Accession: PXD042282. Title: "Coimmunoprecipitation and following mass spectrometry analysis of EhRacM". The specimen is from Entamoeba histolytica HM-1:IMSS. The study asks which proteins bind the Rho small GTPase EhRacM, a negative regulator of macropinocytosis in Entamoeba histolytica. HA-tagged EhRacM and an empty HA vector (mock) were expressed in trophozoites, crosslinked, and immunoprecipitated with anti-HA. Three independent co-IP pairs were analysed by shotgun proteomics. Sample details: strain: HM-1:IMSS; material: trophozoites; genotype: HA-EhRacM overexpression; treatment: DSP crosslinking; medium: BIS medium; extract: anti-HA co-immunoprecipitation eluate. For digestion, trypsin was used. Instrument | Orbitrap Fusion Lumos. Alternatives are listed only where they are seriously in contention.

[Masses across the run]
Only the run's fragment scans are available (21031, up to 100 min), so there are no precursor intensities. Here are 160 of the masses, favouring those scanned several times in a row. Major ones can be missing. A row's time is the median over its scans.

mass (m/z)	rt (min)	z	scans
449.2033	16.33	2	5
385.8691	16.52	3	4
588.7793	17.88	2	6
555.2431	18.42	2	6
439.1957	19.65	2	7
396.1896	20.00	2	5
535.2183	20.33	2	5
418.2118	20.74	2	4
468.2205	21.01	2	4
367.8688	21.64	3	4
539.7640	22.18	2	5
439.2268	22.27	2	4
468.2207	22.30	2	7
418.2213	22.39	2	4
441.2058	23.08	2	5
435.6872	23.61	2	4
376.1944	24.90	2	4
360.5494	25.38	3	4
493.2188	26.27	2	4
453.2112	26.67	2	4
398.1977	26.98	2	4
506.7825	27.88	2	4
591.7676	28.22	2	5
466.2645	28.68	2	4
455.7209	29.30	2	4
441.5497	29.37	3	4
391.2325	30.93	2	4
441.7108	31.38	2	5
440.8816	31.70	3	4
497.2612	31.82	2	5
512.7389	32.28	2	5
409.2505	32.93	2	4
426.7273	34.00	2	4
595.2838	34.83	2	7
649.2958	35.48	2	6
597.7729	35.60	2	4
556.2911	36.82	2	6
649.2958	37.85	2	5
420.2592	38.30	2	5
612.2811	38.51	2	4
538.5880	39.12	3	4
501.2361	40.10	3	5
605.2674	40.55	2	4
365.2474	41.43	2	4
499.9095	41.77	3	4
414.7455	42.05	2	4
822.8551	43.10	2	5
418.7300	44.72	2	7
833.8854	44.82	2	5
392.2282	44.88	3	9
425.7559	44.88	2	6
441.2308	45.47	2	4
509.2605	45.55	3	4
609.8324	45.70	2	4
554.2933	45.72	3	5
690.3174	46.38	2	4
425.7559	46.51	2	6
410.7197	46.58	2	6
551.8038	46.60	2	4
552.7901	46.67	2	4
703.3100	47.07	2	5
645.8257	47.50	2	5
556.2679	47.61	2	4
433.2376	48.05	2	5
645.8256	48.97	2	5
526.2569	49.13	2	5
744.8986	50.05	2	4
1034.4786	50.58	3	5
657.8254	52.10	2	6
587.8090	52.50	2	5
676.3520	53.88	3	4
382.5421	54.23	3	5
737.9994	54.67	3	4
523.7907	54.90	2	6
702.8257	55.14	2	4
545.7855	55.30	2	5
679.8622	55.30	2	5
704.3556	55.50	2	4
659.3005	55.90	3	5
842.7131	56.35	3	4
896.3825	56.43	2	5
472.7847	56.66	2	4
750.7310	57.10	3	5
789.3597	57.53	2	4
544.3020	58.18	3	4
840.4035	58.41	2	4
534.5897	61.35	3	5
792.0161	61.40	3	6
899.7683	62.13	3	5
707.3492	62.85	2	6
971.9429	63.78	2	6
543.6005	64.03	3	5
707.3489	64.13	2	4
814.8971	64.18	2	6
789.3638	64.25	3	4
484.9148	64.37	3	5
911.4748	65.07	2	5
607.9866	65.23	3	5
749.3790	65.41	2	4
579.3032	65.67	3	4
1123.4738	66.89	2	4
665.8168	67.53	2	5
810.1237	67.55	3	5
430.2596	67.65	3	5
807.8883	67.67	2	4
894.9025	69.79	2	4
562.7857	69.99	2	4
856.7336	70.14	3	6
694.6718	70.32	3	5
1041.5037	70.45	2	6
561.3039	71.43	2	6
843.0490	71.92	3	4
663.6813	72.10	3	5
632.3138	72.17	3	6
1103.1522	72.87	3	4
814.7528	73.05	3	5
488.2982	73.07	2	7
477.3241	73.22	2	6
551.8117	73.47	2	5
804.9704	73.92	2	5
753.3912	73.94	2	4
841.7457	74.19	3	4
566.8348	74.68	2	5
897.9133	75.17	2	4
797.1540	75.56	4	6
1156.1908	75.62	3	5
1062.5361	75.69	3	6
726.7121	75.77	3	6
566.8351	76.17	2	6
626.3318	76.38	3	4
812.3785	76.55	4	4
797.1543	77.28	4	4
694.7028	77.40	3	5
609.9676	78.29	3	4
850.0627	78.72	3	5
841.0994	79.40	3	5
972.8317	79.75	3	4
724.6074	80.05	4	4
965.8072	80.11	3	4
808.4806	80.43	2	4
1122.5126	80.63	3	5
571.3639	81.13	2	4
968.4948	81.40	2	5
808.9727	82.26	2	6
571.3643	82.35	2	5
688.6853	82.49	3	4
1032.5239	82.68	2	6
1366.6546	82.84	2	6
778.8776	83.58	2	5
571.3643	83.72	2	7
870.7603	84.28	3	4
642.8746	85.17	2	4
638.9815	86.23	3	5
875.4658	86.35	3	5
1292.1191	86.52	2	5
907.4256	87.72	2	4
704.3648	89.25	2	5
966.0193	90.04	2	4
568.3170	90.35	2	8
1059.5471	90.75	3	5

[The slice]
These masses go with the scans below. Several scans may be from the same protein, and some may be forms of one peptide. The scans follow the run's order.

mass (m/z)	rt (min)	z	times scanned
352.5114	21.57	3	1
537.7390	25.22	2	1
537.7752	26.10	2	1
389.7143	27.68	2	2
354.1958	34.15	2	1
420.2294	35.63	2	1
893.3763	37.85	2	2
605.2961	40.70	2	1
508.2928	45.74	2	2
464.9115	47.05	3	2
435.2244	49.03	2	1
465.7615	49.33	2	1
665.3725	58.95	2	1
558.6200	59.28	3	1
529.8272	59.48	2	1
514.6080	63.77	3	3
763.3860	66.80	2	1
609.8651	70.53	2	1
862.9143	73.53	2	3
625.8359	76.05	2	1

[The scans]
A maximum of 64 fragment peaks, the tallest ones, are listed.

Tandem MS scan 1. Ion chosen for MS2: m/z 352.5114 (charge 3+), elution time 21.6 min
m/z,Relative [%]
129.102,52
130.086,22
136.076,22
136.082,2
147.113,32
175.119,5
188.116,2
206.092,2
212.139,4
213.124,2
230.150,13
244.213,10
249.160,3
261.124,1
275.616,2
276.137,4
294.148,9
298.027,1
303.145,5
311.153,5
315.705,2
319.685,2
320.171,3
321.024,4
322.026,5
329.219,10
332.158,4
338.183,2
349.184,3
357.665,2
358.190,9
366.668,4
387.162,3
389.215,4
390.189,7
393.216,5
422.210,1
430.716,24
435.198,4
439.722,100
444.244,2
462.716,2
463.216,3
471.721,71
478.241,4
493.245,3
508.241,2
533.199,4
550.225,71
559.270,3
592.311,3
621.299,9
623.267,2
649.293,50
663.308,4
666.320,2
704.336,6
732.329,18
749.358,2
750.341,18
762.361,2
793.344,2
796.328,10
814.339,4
Ion assignments:
147.113	y1 +K
294.148	y2 +M[Oxidation]
393.216	y3 +V
508.241	y4 +D
623.267	y5 +D
390.189	y6^2+ +R
471.721	y7^2+ +Y
663.308	b5
332.158	b5^2+
129.102	y1-18
130.086	y1-17
230.150	y2-64
276.137	y2-18
329.219	y3-64
444.244	y4-64
559.270	y5-64
358.190	y6-64^2+
439.722	y7-64^2+
462.716	y7-18^2+
249.160	a2
387.162	int(RDD)
435.198	int(YRD)
550.225	int(YRDD)
136.076	imm. Y
Candidate sequences:
* IYRDDVM[Oxidation]K	secure, 99%

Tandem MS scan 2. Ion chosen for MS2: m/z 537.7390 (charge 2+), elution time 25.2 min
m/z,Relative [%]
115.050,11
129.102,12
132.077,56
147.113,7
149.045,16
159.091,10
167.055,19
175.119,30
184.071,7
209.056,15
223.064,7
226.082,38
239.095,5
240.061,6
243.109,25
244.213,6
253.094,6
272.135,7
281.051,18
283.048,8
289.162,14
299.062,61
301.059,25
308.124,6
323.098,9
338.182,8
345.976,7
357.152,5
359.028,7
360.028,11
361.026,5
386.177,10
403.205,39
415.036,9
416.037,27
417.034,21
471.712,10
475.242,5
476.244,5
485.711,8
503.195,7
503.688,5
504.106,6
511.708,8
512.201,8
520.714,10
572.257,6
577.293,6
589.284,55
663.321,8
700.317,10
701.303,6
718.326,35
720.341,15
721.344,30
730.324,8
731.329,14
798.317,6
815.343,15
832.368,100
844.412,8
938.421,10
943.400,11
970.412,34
Ion assignments:
175.119	y1 +R
289.162	y2 +N
403.205	y3 +N
589.284	y4 +W
718.326	y5 +E
832.368	y6 +N
243.109	b2 +NQ
357.152	b3 +N
272.135	y2-17
386.177	y3-17
572.257	y4-17
700.317	y5-18
701.303	y5-17
815.343	y6-17
943.400	y7-17
471.712	y7-18^2+
226.082	b2-17
159.091	imm. W
Candidate sequences:
* NQNEWNNR	secure, 99%

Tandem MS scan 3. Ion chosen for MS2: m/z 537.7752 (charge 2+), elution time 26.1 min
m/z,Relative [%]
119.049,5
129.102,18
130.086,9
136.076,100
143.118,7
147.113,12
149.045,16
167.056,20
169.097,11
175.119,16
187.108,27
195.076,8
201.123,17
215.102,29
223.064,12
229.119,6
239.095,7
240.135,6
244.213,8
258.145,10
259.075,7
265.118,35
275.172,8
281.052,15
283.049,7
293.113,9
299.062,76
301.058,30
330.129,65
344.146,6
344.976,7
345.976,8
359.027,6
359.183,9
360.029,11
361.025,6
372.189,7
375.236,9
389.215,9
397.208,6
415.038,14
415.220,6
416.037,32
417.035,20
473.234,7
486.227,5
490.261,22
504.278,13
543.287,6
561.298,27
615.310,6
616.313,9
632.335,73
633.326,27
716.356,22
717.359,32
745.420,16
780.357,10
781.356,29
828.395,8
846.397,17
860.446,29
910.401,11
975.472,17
Ion assignments:
147.113	y1 +K
275.172	y2 +Q
389.215	y3 +N
490.261	y4 +T
561.298	y5 +A
632.335	y6 +A
745.420	y7 +I
860.446	y8 +D
975.472	y9 +D
215.102	b2 +VD
330.129	b3 +D
129.102	y1-18
130.086	y1-17
258.145	y2-17
372.189	y3-17
473.234	y4-17
543.287	y5-18
615.310	y6-17
187.108	a2
344.146	int(DDI)
Candidate sequences:
* VDDIAATNQK	secure, 99%

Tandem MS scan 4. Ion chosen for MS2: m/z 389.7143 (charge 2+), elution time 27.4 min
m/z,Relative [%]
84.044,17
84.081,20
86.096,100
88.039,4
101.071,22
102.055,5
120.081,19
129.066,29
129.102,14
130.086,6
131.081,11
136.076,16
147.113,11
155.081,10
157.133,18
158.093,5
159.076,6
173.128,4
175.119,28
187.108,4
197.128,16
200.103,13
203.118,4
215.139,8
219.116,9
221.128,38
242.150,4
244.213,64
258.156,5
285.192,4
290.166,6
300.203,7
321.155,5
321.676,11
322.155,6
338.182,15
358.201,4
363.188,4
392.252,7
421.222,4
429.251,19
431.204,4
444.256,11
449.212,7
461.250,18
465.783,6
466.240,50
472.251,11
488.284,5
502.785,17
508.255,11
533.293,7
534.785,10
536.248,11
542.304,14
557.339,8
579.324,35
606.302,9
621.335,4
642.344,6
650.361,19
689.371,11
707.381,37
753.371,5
Ion assignments:
175.119	y1 +R
338.182	y2 +Y
466.240	y3 +Q
579.324	y4 +I
290.166	y4^2+
650.361	y5 +A
707.381	y6 +G
129.066	b2 +AG
200.103	b3 +A
158.093	y1-17
321.155	y2-17
449.212	y3-17
101.071	a2
242.150	int(IQ)
84.044	imm. Q-17
86.096	imm. L/I
136.076	imm. Y
Candidate sequences:
* AGAIQYR	secure, 99%

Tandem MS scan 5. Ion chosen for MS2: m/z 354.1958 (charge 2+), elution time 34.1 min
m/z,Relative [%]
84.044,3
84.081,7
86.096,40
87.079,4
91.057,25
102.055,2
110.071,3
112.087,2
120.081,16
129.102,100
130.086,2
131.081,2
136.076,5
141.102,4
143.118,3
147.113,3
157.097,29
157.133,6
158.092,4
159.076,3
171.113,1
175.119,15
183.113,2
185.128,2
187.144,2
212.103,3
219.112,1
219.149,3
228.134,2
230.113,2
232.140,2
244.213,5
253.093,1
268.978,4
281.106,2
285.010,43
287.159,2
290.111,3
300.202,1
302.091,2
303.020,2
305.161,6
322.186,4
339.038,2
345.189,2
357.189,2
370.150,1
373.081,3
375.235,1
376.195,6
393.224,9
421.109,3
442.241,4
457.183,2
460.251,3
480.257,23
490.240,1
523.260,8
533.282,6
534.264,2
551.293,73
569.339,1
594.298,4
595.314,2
Ion assignments:
175.119	y1 +R
322.186	y2 +F
393.224	y3 +A
480.257	y4 +S
551.293	y5 +A
157.097	b2 +GV
228.134	b3 +A
158.092	y1-17
305.161	y2-17
376.195	y3-17
534.264	y5-17
129.102	a2
345.189	parent-18^2+
131.081	int(AS-28)
143.118	int(VA-28)
159.076	int(AS)
171.113	int(VA)
212.103	int(ASA-18)
219.112	int(AF)
230.113	int(ASA)
112.087	imm. R-17
120.081	imm. F
Candidate sequences:
* GVASAFR	probable, 95%

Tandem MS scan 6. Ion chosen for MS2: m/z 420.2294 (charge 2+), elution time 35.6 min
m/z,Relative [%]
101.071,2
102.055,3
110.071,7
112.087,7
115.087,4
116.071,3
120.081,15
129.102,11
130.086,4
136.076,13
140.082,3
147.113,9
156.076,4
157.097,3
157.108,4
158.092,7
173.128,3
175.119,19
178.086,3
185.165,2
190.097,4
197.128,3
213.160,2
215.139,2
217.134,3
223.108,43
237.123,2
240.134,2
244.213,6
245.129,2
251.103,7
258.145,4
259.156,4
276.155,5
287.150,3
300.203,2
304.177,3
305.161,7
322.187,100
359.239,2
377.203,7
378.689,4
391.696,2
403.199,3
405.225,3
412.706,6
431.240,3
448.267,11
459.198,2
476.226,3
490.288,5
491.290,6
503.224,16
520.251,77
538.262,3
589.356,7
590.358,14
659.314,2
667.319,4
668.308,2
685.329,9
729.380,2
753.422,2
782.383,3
Ion assignments:
147.113	y1 +K
276.155	y2 +E
377.203	y3 +T
490.288	y4 +L
589.356	y5 +V
251.103	b2 +SY
129.102	y1-18
130.086	y1-17
258.145	y2-18
223.108	a2
102.055	imm. E
136.076	imm. Y
Candidate sequences:
* SYVLTEK	probable, 85%
* other	outside chance, 15%

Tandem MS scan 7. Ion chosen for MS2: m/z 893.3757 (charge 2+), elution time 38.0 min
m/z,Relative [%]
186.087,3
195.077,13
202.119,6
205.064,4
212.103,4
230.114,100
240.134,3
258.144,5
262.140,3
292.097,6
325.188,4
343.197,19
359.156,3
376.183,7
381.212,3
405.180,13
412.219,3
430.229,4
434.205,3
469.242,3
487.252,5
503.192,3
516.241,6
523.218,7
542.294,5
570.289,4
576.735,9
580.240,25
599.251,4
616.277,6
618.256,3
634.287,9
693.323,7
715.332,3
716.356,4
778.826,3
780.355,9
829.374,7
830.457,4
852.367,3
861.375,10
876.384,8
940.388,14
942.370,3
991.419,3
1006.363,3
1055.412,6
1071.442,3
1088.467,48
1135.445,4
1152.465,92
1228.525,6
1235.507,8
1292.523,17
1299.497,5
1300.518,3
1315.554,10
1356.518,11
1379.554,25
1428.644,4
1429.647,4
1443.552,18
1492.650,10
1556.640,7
Ion assignments:
262.140	y2 +DK
376.183	y3 +N
523.218	y4 +M[Oxidation]
580.240	y5 +G
693.323	y6 +L
780.355	y7 +S
940.388	y8 +C[Carbamidomethyl]
1055.412	y9 +D
1152.465	y10 +P
576.735	y10^2+
1299.497	y11 +M[Oxidation]
1356.518	y12 +G
1443.552	y13 +S
1556.640	y14 +L
778.826	y14^2+
230.114	b2 +TQ
343.197	b3 +L
430.229	b4 +S
487.252	b5 +G
634.287	b6 +M[Oxidation]
359.156	y3-17
516.241	y5-64
716.356	y7-64
876.384	y8-64
991.419	y9-64
1088.467	y10-64
1135.445	y10-17
1235.507	y11-64
1292.523	y12-64
1379.554	y13-64
1492.650	y14-64
212.103	b2-18
325.188	b3-18
412.219	b4-18
469.242	b5-18
570.289	b6-64
616.277	b6-18
202.119	a2
861.375	parent-64^2+
205.064	int(GM[Oxidation])
240.134	int(LSG-18)
258.144	int(LSG)
292.097	int(SGM[Oxidation])
405.180	int(LSGM[Oxidation])
Candidate sequences:
* TQLSGM[Oxidation]PDC[Carbamidomethyl]SLGM[Oxidation]NDK	secure, 99%

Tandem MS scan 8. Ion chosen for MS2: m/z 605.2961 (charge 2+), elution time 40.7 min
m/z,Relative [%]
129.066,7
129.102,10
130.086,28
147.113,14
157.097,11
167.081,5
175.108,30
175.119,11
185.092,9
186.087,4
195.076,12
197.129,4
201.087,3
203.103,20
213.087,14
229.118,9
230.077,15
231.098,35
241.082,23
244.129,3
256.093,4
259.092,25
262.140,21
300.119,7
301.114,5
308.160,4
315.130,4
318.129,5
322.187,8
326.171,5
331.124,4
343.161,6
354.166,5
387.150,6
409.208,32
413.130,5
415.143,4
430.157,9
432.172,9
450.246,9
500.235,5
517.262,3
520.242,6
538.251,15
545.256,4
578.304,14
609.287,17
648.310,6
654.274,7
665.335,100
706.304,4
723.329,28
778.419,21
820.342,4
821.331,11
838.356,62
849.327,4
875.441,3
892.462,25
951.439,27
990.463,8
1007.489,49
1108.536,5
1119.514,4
Ion assignments:
175.119	y1 +R
322.187	y2 +F
450.246	y3 +Q
578.304	y4 +Q
665.335	y5 +S
778.419	y6 +I
892.462	y7 +N
1007.489	y8 +D
1108.536	y9 +T
203.103	b2 +TT
318.129	b3 +D
432.172	b4 +N
545.256	b5 +I
648.310	y5-17
875.441	y7-17
990.463	y8-17
185.092	b2-18
300.119	b3-18
415.143	b4-17
175.108	a2
517.262	a5
331.124	int(TDN)
343.161	int(DNI)
Candidate sequences:
* TTDNISQQFR	secure, 99%
Further peaks fit a co-eluting peptide: EEIDNAEFDK (2+), giving y1 147.113, b2 259.092, y2 262.140, y3 409.208, y4 538.251, y5 609.287, y6 723.329, y7 838.356, y8 951.439

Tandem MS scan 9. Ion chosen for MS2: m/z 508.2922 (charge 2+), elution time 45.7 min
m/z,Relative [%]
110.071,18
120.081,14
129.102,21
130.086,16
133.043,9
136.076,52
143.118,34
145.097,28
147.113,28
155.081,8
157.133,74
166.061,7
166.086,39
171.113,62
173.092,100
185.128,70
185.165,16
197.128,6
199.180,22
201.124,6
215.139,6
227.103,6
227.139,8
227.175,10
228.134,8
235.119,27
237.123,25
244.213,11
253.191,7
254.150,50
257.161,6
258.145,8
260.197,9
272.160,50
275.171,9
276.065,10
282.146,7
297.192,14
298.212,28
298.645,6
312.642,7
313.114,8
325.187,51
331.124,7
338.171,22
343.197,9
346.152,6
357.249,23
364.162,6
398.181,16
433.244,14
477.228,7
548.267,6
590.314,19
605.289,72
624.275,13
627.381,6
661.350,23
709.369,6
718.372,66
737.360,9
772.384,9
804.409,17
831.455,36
Ion assignments:
147.113	y1 +K
275.171	y2 +Q
433.244	y4 +SA
548.267	y5 +D
605.289	y6 +G
718.372	y7 +L
831.455	y8 +L
185.128	b2 +AL
298.212	b3 +L
129.102	y1-18
130.086	y1-17
257.161	y2-18
258.145	y2-17
157.133	a2
331.124	int(GDSA)
Candidate sequences:
* ALLLGDSAQK	secure, 99%
Further peaks fit a co-eluting peptide: YPHPELQANDTIK (3+), giving y2 260.197, b3 398.181, y5 590.314, b5 624.275, y6 661.350, b6 737.360

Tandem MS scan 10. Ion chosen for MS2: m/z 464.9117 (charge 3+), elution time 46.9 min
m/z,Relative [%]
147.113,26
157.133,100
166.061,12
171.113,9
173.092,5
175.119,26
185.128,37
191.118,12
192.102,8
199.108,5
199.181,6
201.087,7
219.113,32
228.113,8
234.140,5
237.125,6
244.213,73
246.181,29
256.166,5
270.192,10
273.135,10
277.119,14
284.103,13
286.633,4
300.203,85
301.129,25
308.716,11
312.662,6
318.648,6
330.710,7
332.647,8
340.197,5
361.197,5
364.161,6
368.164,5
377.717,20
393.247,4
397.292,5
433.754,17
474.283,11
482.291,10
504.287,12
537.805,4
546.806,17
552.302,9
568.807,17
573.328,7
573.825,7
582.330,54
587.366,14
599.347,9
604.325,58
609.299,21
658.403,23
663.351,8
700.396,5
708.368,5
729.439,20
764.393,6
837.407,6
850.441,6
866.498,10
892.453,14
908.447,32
Ion assignments:
175.119	y1 +R
361.197	y2 +W
474.283	y3 +L
587.366	y4 +I
658.403	y5 +A
729.439	y6 +A
866.498	y7 +H
433.754	y7^2+
546.806	y9^2+ +PE
301.129	b2 +YH
332.647	b5^2+ +PEH
368.164	b6^2+ +A
273.135	a2
Candidate sequences:
* YHPEHAAILWR	secure, 99%

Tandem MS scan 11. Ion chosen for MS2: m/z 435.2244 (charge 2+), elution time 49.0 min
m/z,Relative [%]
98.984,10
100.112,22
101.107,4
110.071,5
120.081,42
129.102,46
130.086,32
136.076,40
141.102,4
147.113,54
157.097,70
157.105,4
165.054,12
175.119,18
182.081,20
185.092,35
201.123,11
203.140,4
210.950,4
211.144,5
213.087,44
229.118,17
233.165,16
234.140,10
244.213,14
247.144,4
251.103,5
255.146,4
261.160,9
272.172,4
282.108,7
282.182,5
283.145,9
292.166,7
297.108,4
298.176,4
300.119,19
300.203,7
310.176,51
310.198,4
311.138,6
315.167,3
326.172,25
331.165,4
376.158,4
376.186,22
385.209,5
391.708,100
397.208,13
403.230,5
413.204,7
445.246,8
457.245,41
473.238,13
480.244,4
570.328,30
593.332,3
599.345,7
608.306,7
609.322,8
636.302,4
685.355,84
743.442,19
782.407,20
Ion assignments:
147.113	y1 +K
310.176	y2 +Y
457.245	y3 +F
570.328	y4 +I
685.355	y5 +D
782.407	y6 +P
391.708	y6^2+
185.092	b2 +SP
300.119	b3 +D
413.204	b4 +I
129.102	y1-18
130.086	y1-17
292.166	y2-18
282.108	b3-18
157.097	a2
385.209	a4
201.123	int(DI-28)
213.087	int(PD)
229.118	int(DI)
233.165	int(IF-28)
261.160	int(IF)
283.145	int(FY-28)
311.138	int(FY)
326.172	int(PDI)
376.186	int(DIF)
473.238	int(PDIF)
636.302	int(PDIFY)
101.107	imm. K
120.081	imm. F
136.076	imm. Y
Candidate sequences:
* SPDIFYK	secure, 99%

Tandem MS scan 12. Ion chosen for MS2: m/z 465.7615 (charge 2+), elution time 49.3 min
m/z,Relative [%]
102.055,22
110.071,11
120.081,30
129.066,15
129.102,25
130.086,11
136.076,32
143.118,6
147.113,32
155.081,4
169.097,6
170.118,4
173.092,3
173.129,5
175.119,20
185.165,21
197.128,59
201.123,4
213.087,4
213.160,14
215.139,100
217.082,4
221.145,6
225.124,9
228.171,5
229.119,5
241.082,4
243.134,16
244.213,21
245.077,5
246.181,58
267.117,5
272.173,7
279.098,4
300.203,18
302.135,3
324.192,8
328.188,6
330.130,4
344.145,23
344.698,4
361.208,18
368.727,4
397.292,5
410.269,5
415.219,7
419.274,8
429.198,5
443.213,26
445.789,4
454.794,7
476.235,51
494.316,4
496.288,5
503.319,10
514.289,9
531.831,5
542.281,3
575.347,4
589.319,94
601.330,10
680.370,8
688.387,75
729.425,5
Ion assignments:
147.113	y1 +K
246.181	y2 +V
361.208	y3 +D
476.235	y4 +D
589.319	y5 +L
688.387	y6 +V
344.698	y6^2+
243.134	b2 +EI
129.102	y1-18
130.086	y1-17
228.171	y2-18
225.124	b2-18
324.192	b3-18
102.055	a1
215.139	a2
185.165	int(IV-28)
201.123	int(LD-28)
213.160	int(IV)
229.119	int(LD)
328.188	int(VLD)
330.130	int(DDV)
344.145	int(LDD)
443.213	int(VLDD)
Candidate sequences:
* EIVLDDVK	secure, 99%

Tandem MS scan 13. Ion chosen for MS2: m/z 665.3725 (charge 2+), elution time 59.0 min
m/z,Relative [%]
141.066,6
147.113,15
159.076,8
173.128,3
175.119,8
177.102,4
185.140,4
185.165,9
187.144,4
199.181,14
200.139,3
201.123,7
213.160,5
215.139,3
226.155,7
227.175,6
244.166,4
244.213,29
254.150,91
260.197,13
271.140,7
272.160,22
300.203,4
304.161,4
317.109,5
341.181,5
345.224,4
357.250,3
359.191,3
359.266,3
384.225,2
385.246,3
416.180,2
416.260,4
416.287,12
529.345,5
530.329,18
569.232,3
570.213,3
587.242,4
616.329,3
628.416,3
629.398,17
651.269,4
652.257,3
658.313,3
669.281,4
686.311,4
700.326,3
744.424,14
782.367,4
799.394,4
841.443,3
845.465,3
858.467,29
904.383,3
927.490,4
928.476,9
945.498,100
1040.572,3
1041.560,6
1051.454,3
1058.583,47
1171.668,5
Ion assignments:
147.113	y1 +K
260.197	y2 +I
359.266	y3 +V
416.287	y4 +G
530.329	y5 +N
629.398	y6 +V
744.424	y7 +D
858.467	y8 +N
945.498	y9 +S
1058.583	y10 +L
1171.668	y11 +I
159.076	b2 +GT
272.160	b3 +I
385.246	b4 +L
841.443	y8-17
927.490	y9-18
928.476	y9-17
1040.572	y10-18
1041.560	y10-17
141.066	b2-18
254.150	b3-18
244.166	a3
357.250	a4
173.128	int(LS-28)
185.165	int(VI-28)
187.144	int(TI-28)
199.181	int(IL-28)
201.123	int(LS)
213.160	int(VI)
215.139	int(TI)
227.175	int(IL)
271.140	int(VNG)
317.109	int(SND)
384.225	int(NGVI)
416.180	int(SNDV)
Candidate sequences:
* GTILSNDVNGVIK	secure, 99%

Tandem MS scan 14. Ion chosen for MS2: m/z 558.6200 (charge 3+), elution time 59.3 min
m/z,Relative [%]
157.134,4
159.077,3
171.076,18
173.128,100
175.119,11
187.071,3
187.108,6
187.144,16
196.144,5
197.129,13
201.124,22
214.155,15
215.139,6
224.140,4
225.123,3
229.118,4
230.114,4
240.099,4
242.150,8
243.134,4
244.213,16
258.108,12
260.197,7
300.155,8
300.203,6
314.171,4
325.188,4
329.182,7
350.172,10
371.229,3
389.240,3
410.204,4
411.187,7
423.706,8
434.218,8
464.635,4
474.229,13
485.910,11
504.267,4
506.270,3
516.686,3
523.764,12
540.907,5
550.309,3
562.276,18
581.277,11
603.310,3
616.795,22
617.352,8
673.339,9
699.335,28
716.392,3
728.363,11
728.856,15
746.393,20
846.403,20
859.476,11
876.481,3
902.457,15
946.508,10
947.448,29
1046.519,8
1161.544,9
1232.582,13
Ion assignments:
175.119	y1 +R
434.218	y3 +C[Carbamidomethyl]V
562.276	y4 +Q
699.335	y5 +H
350.172	y5^2+
846.403	y6 +F
423.706	y6^2+
947.448	y7 +T
474.229	y7^2+
1046.519	y8 +V
523.764	y8^2+
1161.544	y9 +D
581.277	y9^2+
1232.582	y10 +A
616.795	y10^2+
673.339	y11^2+ +L
201.124	b2 +SI
329.182	b3 +Q
728.363	y12-18^2+
728.856	y12-17^2+
173.128	a2
159.077	int(AD-28)
187.071	int(AD)
214.155	int(IQ-28)
242.150	int(IQ)
300.155	int(LAD)
Candidate sequences:
* SIQLADVTFHQC[Carbamidomethyl]VR	secure, 99%

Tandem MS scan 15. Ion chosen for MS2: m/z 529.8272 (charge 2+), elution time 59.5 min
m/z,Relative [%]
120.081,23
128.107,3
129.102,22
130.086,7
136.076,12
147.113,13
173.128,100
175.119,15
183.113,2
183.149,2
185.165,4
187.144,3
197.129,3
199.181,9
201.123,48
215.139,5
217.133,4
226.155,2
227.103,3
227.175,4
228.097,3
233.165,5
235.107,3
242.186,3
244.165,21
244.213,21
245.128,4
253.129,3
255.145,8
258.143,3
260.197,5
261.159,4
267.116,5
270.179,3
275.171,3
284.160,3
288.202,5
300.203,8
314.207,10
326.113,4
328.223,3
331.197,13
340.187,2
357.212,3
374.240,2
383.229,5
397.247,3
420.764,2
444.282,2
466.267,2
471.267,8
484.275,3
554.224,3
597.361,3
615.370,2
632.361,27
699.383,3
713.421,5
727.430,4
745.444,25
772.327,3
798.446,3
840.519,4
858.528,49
Ion assignments:
147.113	y1 +K
244.165	y2 +P
331.197	y3 +S
444.282	y4 +L
632.361	y6 +TS
745.444	y7 +L
858.528	y8 +L
201.123	b2 +TV
314.207	b3 +L
615.370	b6 +LTS
129.102	y1-18
130.086	y1-17
226.155	y2-18
727.430	y7-18
840.519	y8-18
420.764	y8-18^2+
183.113	b2-18
597.361	b6-18
173.128	a2
187.144	int(LT-28)
197.129	int(LT-18)
199.181	int(LL-28)
215.139	int(LT)
227.175	int(LL)
328.223	int(LLT)
Candidate sequences:
* TVLLTSLSPK	secure, 99%

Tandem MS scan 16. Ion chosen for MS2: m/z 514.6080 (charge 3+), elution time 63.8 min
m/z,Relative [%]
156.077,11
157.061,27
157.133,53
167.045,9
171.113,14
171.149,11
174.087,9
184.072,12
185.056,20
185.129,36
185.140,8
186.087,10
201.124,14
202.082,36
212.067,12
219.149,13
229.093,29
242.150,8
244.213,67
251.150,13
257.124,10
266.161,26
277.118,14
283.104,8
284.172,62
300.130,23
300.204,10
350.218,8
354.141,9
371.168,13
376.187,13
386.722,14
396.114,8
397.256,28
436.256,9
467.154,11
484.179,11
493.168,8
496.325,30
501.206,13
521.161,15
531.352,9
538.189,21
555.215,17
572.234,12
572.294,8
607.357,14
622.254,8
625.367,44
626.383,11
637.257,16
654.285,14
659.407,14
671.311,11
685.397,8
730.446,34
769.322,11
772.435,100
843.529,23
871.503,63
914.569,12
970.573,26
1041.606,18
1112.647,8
Ion assignments:
284.172	y2 +HK
397.256	y3 +L
496.325	y4 +V
625.367	y5 +E
772.435	y6 +F
386.722	y6^2+
871.503	y7 +V
436.256	y7^2+
970.573	y8 +V
1041.606	y9 +A
1112.647	y10 +A
202.082	b2 +SN
501.206	b5 +NNA
671.311	b7 +AV
266.161	y2-18
607.357	y5-18
184.072	b2-18
185.056	b2-17
484.179	b5-17
555.215	b6-17
654.285	b7-17
174.087	a2
171.113	int(AV)
186.087	int(NA)
229.093	int(NN)
242.150	int(AAV)
251.150	int(LH)
257.124	int(NAA)
277.118	int(FE)
300.130	int(NNA)
350.218	int(VLH)
371.168	int(NNAA)
376.187	int(VFE)
Candidate sequences:
* SNNNAAVVFEVLHK	secure, 99%

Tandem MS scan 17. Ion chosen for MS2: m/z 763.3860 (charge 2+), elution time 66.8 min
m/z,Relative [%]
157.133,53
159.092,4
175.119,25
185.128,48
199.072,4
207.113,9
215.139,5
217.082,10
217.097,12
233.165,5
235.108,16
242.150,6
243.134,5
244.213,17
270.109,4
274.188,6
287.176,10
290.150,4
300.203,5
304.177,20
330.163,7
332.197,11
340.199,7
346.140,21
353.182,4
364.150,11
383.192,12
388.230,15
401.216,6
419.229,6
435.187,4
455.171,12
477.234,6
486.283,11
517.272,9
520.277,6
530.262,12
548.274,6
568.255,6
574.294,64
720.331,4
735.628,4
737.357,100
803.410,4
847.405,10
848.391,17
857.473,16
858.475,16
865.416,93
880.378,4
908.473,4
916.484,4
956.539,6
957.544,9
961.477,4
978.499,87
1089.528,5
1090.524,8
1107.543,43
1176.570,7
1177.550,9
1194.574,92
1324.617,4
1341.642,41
Ion assignments:
175.119	y1 +R
274.188	y2 +V
388.230	y3 +N
517.272	y4 +E
574.294	y5 +G
737.357	y6 +Y
865.416	y7 +Q
978.499	y8 +L
1107.543	y9 +E
1194.574	y10 +S
1341.642	y11 +F
185.128	b2 +AL
332.197	b3 +F
419.229	b4 +S
548.274	b5 +E
720.331	y6-17
847.405	y7-18
848.391	y7-17
961.477	y8-17
1089.528	y9-18
1090.524	y9-17
1176.570	y10-18
1177.550	y10-17
1324.617	y11-17
401.216	b4-18
530.262	b5-18
157.133	a2
520.277	a5
199.072	int(SE-18)
207.113	int(FS-28)
215.139	int(EL-28)
217.082	int(SE)
217.097	int(FS-18)
235.108	int(FS)
242.150	int(LQ)
243.134	int(EL)
330.163	int(SEL)
346.140	int(FSE-18)
364.150	int(FSE)
477.234	int(LFSE)
Candidate sequences:
* ALFSELQYGENVR	secure, 99%

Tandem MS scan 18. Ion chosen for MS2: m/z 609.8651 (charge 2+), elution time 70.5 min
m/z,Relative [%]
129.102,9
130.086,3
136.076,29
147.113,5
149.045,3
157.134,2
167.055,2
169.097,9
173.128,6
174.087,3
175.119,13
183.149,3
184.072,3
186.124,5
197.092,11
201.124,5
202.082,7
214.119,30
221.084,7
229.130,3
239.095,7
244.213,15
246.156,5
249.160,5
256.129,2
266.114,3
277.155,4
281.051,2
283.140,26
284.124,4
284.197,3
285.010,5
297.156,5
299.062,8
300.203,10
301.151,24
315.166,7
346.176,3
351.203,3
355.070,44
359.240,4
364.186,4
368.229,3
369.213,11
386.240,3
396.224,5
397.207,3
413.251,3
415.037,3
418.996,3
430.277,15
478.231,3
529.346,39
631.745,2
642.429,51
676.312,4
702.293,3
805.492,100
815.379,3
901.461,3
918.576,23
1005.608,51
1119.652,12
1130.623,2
Ion assignments:
175.119	y1 +R
246.156	y2 +A
359.240	y3 +L
430.277	y4 +A
529.346	y5 +V
642.429	y6 +I
805.492	y7 +Y
918.576	y8 +L
1005.608	y9 +S
1119.652	y10 +N
214.119	b2 +VN
301.151	b3 +S
229.130	y2-17
413.251	y4-17
197.092	b2-17
283.140	b3-18
284.124	b3-17
396.224	b4-18
397.207	b4-17
186.124	a2
173.128	int(SL-28)
174.087	int(NS-28)
184.072	int(NS-18)
201.124	int(SL)
202.082	int(NS)
249.160	int(LY-28)
277.155	int(LY)
284.197	int(IVA)
297.156	int(NSL-18)
315.166	int(NSL)
346.176	int(SLY-18)
364.186	int(SLY)
478.231	int(NSLY)
136.076	imm. Y
Candidate sequences:
* VNSLYIVALAR	secure, 99%

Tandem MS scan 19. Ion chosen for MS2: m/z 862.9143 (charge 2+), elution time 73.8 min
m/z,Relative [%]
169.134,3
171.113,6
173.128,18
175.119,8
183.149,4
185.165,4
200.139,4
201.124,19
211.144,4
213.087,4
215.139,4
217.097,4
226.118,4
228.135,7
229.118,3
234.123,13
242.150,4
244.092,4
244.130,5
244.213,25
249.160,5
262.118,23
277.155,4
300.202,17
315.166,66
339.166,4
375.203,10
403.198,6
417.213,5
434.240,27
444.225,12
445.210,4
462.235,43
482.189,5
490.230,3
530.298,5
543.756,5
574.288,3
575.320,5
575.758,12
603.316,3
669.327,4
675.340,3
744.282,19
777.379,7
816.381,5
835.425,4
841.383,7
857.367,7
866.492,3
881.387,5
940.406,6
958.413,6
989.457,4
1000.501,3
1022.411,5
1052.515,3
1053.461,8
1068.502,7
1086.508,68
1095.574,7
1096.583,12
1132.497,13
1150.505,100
Ion assignments:
669.327	y5
841.383	y7 +GD
1053.461	y9 +PD
1150.505	y10 +P
575.758	y10^2+
201.124	b2 +SI
315.166	b3 +N
462.235	b4 +F
575.320	b5 +I
777.379	y7-64
989.457	y9-64
1086.508	y10-64
1132.497	y10-18
543.756	y10-64^2+
444.225	b4-18
445.210	b4-17
173.128	a2
434.240	a4
183.149	int(IP-28)
200.139	int(IN-28)
211.144	int(IP)
213.087	int(PD)
228.135	int(IN)
229.118	int(DL)
234.123	int(NF-28)
262.118	int(NF)
375.203	int(INF)
482.189	int(PPDGD)
Candidate sequences:
* SINFIPPDGDFDLM[Oxidation]K	secure, 99%

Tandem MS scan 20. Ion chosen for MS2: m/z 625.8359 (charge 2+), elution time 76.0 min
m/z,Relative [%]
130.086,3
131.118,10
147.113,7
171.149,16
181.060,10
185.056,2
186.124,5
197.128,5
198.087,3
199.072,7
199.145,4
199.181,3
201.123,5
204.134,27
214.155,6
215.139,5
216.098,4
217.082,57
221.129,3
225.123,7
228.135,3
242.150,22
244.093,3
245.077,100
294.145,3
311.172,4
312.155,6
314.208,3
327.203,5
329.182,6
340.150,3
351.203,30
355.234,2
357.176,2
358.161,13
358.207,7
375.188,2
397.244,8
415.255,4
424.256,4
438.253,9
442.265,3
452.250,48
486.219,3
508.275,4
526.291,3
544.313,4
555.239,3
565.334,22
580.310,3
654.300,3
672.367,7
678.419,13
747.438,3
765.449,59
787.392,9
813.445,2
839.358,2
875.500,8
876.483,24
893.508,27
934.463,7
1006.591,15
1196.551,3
Ion assignments:
147.113	y1 +K
204.134	y2 +G
351.203	y3 +F
452.250	y4 +T
565.334	y5 +I
678.419	y6 +L
765.449	y7 +S
893.508	y8 +Q
1006.591	y9 +L
245.077	b2 +DE
358.161	b3 +L
486.219	b4 +Q
130.086	y1-17
186.124	y2-18
747.438	y7-18
875.500	y8-18
876.483	y8-17
438.253	y8-18^2+
340.150	b3-18
555.239	b5-18
217.082	a2
197.128	int(IT-18)
198.087	int(QS-18)
201.123	int(SL)
214.155	int(LQ-28)
215.139	int(IT)
216.098	int(QS)
242.150	int(LQ)
311.172	int(LQS-18)
314.208	int(SLI)
329.182	int(LQS)
415.255	int(SLIT)
442.265	int(LQSL)
Candidate sequences:
* DELQSLITFGK	secure, 99%

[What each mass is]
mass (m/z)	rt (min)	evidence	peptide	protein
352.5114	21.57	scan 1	IYRDDVM[Oxidation]K	AP-2 complex subunit mu, putative (B1N355)
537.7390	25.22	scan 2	NQNEWNNR	Wntless-like transmembrane domain-containing protein (C4M4J4)
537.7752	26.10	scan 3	VDDIAATNQK	Wntless-like transmembrane domain-containing protein (C4M4J4)
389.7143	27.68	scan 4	AGAIQYR	AP-2 complex subunit mu, putative (B1N355)
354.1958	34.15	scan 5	GVASAFR	AP-2 complex subunit mu, putative (B1N355)
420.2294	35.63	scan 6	SYVLTEK	AP-2 complex subunit mu, putative (B1N355)
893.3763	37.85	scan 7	TQLSGM[Oxidation]PDC[Carbamidomethyl]SLGM[Oxidation]NDK	AP-2 complex subunit mu, putative (B1N355)
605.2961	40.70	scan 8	TTDNISQQFR	AP-2 complex subunit mu, putative (B1N355)
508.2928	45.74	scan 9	ALLLGDSAQK	AP-2 complex subunit mu, putative (B1N355)
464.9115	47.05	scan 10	YHPEHAAILWR	AP-2 complex subunit mu, putative (B1N355)
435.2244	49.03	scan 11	SPDIFYK	AP-2 complex subunit mu, putative (B1N355)
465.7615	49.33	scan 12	EIVLDDVK	Wntless-like transmembrane domain-containing protein (C4M4J4)
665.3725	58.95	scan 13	GTILSNDVNGVIK	AP-2 complex subunit mu, putative (B1N355)
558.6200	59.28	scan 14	SIQLADVTFHQC[Carbamidomethyl]VR	AP-2 complex subunit mu, putative (B1N355)
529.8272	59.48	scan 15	TVLLTSLSPK	Wntless-like transmembrane domain-containing protein (C4M4J4)
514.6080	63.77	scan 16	SNNNAAVVFEVLHK	AP-2 complex subunit mu, putative (B1N355)
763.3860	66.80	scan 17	ALFSELQYGENVR	AP-2 complex subunit mu, putative (B1N355)
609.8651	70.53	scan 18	VNSLYIVALAR	AP-2 complex subunit mu, putative (B1N355)
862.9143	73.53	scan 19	SINFIPPDGDFDLM[Oxidation]K	AP-2 complex subunit mu, putative (B1N355)
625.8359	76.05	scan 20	DELQSLITFGK	AP-2 complex subunit mu, putative (B1N355)

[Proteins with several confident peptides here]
- Scans 1, 4, 5, 6, 7, 8, 9, 10, 11, 13, 14, 16, 17, 18, 19 and 20: 16 peptides of AP-2 complex subunit mu, putative (EHI_124560, B1N355). These scans cover residues 19-40, 58-82, 125-135, 156-162, 182-194, 197-222, 224-237, 246-260, 263-272, 293-305, 328-338 and 407-413 of its 414 residues.
- Scans 2, 3, 12 and 15: 4 peptides of Wntless-like transmembrane domain-containing protein (EHI_139040, C4M4J4). These scans cover residues 9-18, 77-86, 431-438 and 441-448 of its 492 residues.